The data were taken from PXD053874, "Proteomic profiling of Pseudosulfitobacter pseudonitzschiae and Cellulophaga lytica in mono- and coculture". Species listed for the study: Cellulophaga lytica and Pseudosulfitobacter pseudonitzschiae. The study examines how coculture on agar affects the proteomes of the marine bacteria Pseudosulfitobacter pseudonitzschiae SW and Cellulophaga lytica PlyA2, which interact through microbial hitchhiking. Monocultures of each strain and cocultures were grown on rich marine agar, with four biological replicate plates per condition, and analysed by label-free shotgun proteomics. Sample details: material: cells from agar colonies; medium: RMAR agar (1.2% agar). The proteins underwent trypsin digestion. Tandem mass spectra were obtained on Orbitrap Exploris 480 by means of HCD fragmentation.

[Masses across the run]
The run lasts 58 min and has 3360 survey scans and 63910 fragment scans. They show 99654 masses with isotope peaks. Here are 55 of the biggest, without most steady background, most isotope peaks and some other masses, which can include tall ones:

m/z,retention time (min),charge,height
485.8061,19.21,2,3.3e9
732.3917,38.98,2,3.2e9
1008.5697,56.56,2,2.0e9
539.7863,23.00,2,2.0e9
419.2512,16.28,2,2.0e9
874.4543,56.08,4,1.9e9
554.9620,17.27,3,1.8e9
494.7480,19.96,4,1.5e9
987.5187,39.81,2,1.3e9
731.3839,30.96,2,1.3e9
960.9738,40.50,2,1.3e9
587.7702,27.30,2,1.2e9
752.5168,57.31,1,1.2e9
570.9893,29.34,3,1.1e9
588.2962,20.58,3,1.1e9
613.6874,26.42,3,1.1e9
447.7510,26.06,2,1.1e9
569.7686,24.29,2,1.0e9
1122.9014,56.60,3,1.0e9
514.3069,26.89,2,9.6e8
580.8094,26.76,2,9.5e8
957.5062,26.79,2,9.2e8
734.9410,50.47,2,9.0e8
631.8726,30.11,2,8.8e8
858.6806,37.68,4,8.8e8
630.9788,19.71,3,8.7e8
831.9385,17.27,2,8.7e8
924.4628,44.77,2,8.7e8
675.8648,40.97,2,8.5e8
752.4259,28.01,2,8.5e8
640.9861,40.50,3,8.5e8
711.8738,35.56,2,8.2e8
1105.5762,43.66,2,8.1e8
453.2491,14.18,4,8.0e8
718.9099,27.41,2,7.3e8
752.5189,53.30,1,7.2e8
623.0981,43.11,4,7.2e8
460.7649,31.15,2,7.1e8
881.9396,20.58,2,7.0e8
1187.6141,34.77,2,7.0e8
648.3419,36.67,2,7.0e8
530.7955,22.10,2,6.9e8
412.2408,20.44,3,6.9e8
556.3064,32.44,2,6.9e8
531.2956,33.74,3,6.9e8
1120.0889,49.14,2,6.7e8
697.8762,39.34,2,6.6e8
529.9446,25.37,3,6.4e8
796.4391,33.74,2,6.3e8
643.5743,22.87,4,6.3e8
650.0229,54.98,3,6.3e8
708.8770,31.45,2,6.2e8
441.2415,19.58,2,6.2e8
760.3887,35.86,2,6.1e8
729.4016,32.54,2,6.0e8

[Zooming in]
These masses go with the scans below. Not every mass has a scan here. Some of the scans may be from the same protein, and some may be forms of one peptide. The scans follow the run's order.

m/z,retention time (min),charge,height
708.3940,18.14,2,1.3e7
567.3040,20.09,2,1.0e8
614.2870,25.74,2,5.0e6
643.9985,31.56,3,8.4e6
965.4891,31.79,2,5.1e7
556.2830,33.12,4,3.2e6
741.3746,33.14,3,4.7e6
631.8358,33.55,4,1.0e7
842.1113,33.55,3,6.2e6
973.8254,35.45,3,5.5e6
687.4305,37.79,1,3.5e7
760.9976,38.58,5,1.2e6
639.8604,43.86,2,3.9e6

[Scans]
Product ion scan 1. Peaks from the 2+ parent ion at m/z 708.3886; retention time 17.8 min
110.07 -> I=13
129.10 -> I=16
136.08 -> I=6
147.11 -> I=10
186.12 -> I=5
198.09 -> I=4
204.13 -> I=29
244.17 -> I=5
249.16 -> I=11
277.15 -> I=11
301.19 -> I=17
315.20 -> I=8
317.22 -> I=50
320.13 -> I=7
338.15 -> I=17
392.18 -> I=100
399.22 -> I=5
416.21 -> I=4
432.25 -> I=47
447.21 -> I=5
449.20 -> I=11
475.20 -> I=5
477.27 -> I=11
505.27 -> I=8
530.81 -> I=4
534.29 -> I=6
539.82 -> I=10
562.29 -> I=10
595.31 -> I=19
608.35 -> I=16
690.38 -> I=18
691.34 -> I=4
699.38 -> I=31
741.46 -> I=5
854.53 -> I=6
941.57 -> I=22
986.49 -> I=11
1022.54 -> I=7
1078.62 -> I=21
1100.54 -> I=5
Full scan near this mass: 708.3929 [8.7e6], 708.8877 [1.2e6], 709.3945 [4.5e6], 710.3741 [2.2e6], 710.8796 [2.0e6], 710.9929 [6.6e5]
Annotation: [(147.11, "y1 +K"), (244.17, "y2 +P"), (301.19, "y3 +G"), (416.21, "y4 +D"), (854.53, "y8"), (941.57, "y9 +S"), (1078.62, "y10 +H"), (539.82, "y10(2+)"), (608.35, "y11(2+) +H"), (338.15, "b3 +EAH"), (475.20, "b4 +H"), (129.10, "y1-H2O"), (530.81, "y10-H2O(2+)"), (320.13, "b3-H2O"), (447.21, "a4"), (699.38, "precursor-H2O(2+)"), (110.07, "imm(H)")]
ID: EAHHSIILVDGPK 0.99

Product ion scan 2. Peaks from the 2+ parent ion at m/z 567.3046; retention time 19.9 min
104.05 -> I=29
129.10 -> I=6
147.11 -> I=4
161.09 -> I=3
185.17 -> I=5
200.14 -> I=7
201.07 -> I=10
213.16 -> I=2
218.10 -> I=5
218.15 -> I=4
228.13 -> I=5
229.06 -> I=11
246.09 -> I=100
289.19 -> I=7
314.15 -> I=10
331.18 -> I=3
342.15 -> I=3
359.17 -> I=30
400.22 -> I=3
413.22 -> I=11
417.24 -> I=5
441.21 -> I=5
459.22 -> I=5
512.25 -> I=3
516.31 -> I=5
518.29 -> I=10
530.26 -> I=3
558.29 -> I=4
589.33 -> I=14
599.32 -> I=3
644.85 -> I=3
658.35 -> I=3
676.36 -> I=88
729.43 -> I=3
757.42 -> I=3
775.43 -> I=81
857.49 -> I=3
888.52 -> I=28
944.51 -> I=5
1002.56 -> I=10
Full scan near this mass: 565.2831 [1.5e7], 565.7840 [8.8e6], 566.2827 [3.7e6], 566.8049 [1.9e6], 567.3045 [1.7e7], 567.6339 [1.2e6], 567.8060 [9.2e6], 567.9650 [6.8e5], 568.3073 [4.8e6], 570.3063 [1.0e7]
Annotation: [(516.31, "y4"), (729.43, "y6 +NV"), (857.49, "y8 +GA"), (944.51, "y9 +S"), (161.09, "a2"), (558.29, "precursor-NH3(2+)")]
ID: TSSGANVLIDR with an M+1 precursor 0.75 / other 0.25

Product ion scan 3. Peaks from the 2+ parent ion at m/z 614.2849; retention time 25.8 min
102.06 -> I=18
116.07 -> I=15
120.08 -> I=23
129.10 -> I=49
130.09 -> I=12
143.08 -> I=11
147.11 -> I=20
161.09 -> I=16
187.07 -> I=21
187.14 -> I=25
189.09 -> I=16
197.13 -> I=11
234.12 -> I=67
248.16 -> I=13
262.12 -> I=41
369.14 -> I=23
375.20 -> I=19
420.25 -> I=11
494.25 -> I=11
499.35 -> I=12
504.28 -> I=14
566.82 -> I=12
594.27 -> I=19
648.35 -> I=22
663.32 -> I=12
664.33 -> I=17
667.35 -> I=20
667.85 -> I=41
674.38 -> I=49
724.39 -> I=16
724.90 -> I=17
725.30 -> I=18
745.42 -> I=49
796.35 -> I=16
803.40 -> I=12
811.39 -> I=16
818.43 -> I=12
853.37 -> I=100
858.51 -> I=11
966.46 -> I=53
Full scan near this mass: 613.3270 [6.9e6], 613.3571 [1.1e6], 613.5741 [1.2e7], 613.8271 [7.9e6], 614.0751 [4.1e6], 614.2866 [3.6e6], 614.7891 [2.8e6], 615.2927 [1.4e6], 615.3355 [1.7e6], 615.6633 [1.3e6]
Annotation: [(147.11, "y1 +K"), (594.27, "y6"), (796.35, "y8 +AM"), (853.37, "y9 +G"), (966.46, "y10 +I"), (262.12, "b2 +NF"), (375.20, "b3 +I"), (129.10, "y1-H2O"), (130.09, "y1-NH3"), (234.12, "a2"), (161.09, "int(TS-CO)"), (189.09, "int(TS)"), (120.08, "imm(F)")]
ID: NFIGAMSGDTSK 0.90

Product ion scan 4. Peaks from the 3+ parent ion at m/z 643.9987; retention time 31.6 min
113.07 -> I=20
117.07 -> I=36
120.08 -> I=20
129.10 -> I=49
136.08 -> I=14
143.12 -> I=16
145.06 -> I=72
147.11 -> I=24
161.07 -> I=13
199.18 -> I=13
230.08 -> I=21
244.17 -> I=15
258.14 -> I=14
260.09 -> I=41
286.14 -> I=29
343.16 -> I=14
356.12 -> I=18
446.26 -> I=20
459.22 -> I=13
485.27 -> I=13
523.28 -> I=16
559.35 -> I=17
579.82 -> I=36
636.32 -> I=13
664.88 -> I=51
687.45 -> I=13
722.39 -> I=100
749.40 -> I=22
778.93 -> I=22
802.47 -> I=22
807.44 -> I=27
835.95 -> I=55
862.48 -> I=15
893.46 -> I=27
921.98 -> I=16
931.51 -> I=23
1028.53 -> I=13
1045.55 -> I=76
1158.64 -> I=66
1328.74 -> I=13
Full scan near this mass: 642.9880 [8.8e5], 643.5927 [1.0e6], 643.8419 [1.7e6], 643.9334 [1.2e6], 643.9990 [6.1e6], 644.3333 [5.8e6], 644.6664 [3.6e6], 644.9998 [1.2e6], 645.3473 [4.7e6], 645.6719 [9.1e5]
Annotation: [(147.11, "y1 +K"), (446.26, "y4 +GLE"), (559.35, "y5 +L"), (687.45, "y6 +K"), (802.47, "y7 +D"), (931.51, "y8 +E"), (1045.55, "y9 +N"), (523.28, "y9(2+)"), (1158.64, "y10 +I"), (579.82, "y10(2+)"), (1328.74, "y12 +GI"), (664.88, "y12(2+)"), (722.39, "y13(2+) +D"), (778.93, "y14(2+) +I"), (807.44, "y15(2+) +G"), (835.95, "y16(2+) +G"), (893.46, "y17(2+) +D"), (921.98, "y18(2+) +G"), (145.06, "b2 +SG"), (260.09, "b3 +D"), (129.10, "y1-H2O"), (258.14, "y2-H2O"), (1028.53, "y9-NH3"), (356.12, "b5-H2O"), (117.07, "a2"), (230.08, "int(GDG)"), (286.14, "int(GID)"), (343.16, "int(DGGI)")]
ID: SGDGGIDGIINEDKLGLEK 0.99

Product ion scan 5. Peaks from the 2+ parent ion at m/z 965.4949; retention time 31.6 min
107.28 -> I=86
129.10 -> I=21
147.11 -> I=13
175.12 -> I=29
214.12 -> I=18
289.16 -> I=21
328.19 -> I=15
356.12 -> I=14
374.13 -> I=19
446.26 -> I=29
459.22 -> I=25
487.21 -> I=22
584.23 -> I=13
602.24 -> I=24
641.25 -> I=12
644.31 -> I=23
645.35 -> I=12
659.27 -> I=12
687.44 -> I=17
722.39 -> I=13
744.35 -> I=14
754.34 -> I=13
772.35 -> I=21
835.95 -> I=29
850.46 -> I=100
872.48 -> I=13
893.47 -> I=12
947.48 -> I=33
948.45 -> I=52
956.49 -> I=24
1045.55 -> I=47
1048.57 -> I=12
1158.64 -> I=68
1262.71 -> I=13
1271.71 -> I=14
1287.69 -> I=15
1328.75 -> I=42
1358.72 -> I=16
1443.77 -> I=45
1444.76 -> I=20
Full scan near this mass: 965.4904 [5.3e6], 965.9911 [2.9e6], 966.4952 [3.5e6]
Same neutral mass as scan 4, in a different charge state and at about the same time. Recurring here: that scan's y4, y6, y9, y10, y12, y13(2+), y16(2+) and y17(2+).
Annotation: [(147.11, "y1 +K"), (446.26, "y4 +GLE"), (687.44, "y6 +KL"), (1045.55, "y9 +NED"), (1158.64, "y10 +I"), (1271.71, "y11 +I"), (1328.75, "y12 +G"), (1443.77, "y13 +D"), (722.39, "y13(2+)"), (835.95, "y16(2+) +GGI"), (893.47, "y17(2+) +D"), (374.13, "b5"), (487.21, "b6 +I"), (602.24, "b7 +D"), (659.27, "b8 +G"), (772.35, "b9 +I"), (129.10, "y1-H2O"), (356.12, "b5-H2O"), (584.23, "b7-H2O"), (641.25, "b8-H2O"), (754.34, "b9-H2O"), (459.22, "a6"), (744.35, "a9"), (956.49, "precursor-H2O(2+)")]
ID: SGDGGIDGIINEDKLGLEK 0.99

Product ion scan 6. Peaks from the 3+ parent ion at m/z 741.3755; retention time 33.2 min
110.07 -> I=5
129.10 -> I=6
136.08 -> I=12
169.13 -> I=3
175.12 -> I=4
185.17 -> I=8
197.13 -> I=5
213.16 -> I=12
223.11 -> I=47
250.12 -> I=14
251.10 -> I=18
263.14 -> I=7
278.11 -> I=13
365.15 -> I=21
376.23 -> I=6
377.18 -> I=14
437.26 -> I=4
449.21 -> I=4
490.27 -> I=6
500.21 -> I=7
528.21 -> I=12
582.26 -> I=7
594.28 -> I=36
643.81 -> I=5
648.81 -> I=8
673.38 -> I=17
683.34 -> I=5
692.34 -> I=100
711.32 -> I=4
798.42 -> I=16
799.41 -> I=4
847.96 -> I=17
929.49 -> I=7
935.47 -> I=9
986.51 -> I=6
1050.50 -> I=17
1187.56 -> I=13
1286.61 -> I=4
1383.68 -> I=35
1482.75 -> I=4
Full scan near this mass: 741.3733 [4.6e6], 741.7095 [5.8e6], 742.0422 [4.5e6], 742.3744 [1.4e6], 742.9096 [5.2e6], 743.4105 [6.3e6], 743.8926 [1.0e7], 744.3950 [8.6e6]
Annotation: [(175.12, "y1 +R"), (437.26, "y3 +VY"), (673.38, "y5 +HV"), (935.47, "y7 +FD"), (1050.50, "y8 +D"), (1187.56, "y9 +H"), (594.28, "y9(2+)"), (1286.61, "y10 +V"), (643.81, "y10(2+)"), (1383.68, "y11 +P"), (692.34, "y11(2+)"), (1482.75, "y12 +V"), (798.42, "y13(2+) +I"), (847.96, "y14(2+) +V"), (929.49, "y15(2+) +Y"), (986.51, "y16(2+) +N"), (251.10, "b2 +SY"), (365.15, "b3 +N"), (528.21, "b4 +Y"), (683.34, "y11-H2O(2+)"), (223.11, "a2"), (500.21, "a4"), (169.13, "int(VP-CO)"), (185.17, "int(VI-CO)"), (197.13, "int(VP)"), (213.16, "int(VI)"), (250.12, "int(YN-CO)"), (263.14, "int(YV)"), (278.11, "int(YN)"), (376.23, "int(YVI)"), (377.18, "int(NYV)"), (449.21, "int(PVHD)"), (490.27, "int(NYVI)"), (711.32, "int(PVHDFD)"), (110.07, "imm(H)"), (136.08, "imm(Y)")]
ID: SYNYVIVPVHDFDHVVYR 0.99

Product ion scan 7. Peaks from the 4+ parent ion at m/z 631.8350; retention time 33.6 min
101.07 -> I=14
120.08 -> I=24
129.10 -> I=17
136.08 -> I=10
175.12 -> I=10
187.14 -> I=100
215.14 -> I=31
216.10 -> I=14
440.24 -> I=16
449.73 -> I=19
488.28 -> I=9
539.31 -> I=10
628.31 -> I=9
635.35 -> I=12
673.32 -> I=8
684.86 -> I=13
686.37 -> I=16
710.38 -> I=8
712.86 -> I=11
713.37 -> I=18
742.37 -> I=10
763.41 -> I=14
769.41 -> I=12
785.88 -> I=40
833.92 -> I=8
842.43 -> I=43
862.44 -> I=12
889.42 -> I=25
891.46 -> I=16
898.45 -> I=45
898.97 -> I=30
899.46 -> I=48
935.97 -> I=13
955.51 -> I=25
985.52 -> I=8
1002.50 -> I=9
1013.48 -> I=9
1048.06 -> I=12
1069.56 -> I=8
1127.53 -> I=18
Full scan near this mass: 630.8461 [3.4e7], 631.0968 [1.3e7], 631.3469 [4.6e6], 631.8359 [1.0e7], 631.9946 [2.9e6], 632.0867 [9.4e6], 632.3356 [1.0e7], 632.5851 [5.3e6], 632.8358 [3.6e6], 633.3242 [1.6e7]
Annotation: [(175.12, "y1 +R"), (440.24, "y3 +QH"), (539.31, "y4 +V"), (686.37, "y5 +F"), (898.45, "y7 +PD"), (449.73, "y7(2+)"), (1013.48, "y8 +D"), (1127.53, "y9 +N"), (628.31, "y10(2+) +K"), (684.86, "y11(2+) +L"), (742.37, "y12(2+) +D"), (785.88, "y13(2+) +S"), (842.43, "y14(2+) +L"), (898.97, "y15(2+) +L"), (955.51, "y16(2+) +L"), (1048.06, "y18(2+) +GQ"), (215.14, "b2 +TL"), (710.38, "b7-H2O"), (187.14, "a2"), (216.10, "int(TN)"), (101.07, "imm(Q)"), (120.08, "imm(F)"), (899.46, "y15(2+) M+1")]
ID: TLTNGQLLLSDLKNDPDFVQHR 0.99

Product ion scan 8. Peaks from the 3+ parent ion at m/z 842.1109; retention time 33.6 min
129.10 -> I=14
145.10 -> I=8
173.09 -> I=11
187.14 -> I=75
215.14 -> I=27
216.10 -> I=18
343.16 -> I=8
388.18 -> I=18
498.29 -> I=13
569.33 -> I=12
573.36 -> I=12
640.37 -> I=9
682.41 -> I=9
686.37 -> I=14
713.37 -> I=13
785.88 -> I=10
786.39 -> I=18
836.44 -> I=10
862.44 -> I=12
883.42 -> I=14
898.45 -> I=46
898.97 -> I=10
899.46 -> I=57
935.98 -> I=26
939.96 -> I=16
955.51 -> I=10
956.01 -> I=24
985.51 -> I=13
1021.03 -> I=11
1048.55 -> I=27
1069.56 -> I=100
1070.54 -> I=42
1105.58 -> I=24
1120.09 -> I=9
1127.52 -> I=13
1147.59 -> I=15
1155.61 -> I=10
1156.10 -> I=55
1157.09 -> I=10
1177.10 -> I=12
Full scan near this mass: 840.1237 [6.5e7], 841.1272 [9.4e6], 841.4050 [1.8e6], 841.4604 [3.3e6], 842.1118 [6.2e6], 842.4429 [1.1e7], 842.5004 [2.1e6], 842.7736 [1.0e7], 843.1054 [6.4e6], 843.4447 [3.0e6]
The same neutral mass as scan 7, at another charge and at about the same time. Shared peaks include scan 7's b2, y5, y7, y9, y13(2+), y15(2+) and y16(2+).
Annotation: [(686.37, "y5"), (898.45, "y7 +PD"), (1127.52, "y9 +ND"), (785.88, "y13(2+)"), (898.97, "y15(2+) +LL"), (955.51, "y16(2+) +L"), (215.14, "b2 +TL"), (187.14, "a2")]
ID: TLTNGQLLLSDLKNDPDFVQHR 0.90

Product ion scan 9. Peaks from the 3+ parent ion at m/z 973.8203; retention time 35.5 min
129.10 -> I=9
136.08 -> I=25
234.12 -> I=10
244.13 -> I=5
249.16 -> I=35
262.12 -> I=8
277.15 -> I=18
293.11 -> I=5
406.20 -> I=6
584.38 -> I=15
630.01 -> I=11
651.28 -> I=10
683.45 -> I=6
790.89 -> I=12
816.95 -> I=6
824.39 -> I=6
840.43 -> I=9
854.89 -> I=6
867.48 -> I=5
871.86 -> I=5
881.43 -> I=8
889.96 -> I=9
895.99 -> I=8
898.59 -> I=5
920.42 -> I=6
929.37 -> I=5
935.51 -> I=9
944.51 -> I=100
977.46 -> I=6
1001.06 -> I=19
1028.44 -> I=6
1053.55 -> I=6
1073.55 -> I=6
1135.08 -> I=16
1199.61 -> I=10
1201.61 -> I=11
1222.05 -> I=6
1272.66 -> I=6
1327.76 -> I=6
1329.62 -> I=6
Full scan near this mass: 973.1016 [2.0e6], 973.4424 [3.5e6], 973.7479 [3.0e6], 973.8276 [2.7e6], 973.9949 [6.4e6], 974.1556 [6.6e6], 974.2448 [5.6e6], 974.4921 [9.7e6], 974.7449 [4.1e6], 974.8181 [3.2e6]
Annotation: [(944.51, "y11"), (1073.55, "y12 +E"), (1201.61, "y14 +GA"), (1272.66, "y15 +A"), (790.89, "y19(2+)"), (840.43, "y20(2+) +V"), (889.96, "y21(2+) +V"), (1053.55, "y24(2+) +DVI"), (1135.08, "y25(2+) +Y"), (1199.61, "y26(2+) +E"), (651.28, "b5"), (929.37, "b7 +YD"), (1028.44, "b8 +V"), (824.39, "b15(2+)"), (129.10, "y1-H2O"), (881.43, "y21-NH3(2+)"), (244.13, "int(DK)"), (293.11, "int(EY)"), (136.08, "imm(Y)")]
ID: MFDKEYDVIVVGGGHAGAEAAAAAANLGSK 0.90

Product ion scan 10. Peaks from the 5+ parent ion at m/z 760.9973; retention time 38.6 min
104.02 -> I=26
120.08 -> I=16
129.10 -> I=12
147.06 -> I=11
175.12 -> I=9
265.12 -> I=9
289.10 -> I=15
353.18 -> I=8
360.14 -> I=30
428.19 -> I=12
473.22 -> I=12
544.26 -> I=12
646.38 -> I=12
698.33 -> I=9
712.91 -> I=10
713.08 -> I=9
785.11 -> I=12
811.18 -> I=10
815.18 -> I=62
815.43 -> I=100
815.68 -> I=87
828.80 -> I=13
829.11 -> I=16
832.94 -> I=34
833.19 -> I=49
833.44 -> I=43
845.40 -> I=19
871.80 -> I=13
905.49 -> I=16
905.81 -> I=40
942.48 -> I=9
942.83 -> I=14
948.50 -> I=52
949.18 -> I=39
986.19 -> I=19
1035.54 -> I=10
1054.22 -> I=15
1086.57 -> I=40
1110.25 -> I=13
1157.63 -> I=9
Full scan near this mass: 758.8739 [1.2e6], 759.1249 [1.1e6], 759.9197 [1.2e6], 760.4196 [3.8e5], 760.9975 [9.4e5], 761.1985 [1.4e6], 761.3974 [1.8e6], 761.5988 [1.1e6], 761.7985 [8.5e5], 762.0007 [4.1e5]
Annotation: none made
ID: none found

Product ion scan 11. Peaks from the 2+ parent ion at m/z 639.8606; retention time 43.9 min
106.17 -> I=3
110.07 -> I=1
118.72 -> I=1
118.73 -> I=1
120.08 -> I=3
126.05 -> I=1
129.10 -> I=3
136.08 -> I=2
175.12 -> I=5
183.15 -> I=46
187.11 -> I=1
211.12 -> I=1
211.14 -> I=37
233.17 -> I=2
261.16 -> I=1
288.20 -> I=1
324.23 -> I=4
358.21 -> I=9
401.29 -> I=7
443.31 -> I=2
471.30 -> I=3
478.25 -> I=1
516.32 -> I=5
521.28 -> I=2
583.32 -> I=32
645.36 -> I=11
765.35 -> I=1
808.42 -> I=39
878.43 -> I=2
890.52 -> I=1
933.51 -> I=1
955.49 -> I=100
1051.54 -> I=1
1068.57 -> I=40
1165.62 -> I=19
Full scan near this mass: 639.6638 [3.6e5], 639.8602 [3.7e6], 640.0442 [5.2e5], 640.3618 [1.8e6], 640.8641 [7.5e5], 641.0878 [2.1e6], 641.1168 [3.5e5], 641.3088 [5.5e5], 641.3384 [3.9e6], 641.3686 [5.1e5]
Annotation: [(175.12, "y1 +R"), (288.20, "y2 +L"), (401.29, "y3 +L"), (516.32, "y4 +D"), (645.36, "y5 +E"), (808.42, "y6 +Y"), (955.49, "y7 +F"), (478.25, "y7(2+)"), (1068.57, "y8 +I"), (1165.62, "y9 +P"), (583.32, "y9(2+)"), (211.14, "b2 +IP"), (324.23, "b3 +I"), (471.30, "b4 +F"), (878.43, "b7 +YED"), (1051.54, "y8-NH3"), (183.15, "a2"), (233.17, "int(IF-CO)"), (261.16, "int(IF)"), (358.21, "int(PIF)"), (521.28, "int(PIFY)"), (120.08, "imm(F)"), (136.08, "imm(Y)")]
ID: IPIFYEDLLR 0.99

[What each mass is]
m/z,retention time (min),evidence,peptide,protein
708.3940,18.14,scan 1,EAHHSIILVDGPK,Restriction endonuclease (F0RC61)
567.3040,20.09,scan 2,TSSGANVLIDR with an M+1 precursor (uncertain),"Restriction endonuclease (F0RC61), if the peptide is right"
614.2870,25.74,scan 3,NFIGAMSGDTSK,Restriction endonuclease (F0RC61)
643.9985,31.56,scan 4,SGDGGIDGIINEDKLGLEK,Restriction endonuclease (F0RC61)
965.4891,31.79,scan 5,SGDGGIDGIINEDKLGLEK,Restriction endonuclease (F0RC61)
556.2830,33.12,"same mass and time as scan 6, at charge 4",SYNYVIVPVHDFDHVVYR,Uncharacterized protein (F0RFW7)
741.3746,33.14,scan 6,SYNYVIVPVHDFDHVVYR,Uncharacterized protein (F0RFW7)
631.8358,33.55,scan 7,TLTNGQLLLSDLKNDPDFVQHR,Restriction endonuclease (F0RC61)
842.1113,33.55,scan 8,TLTNGQLLLSDLKNDPDFVQHR,Restriction endonuclease (F0RC61)
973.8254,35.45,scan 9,MFDKEYDVIVVGGGHAGAEAAAAAANLGSK,mnmG
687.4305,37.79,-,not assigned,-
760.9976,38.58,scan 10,not assigned,-
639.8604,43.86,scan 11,IPIFYEDLLR,Uncharacterized protein (F0RFW7)

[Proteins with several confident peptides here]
- Scans 1, 3, 4, 5, 7 and 8: 4 peptides of Restriction endonuclease (Celly_2908, F0RC61). These scans cover residues 90-111, 187-205, 225-236 and 255-267 of its 298 residues. Scan 2 may belong here too.
- Scans 6 and 11: 2 peptides of Uncharacterized protein (Celly_0092, F0RFW7). These scans cover residues 33-42 and 209-226 of its 361 residues.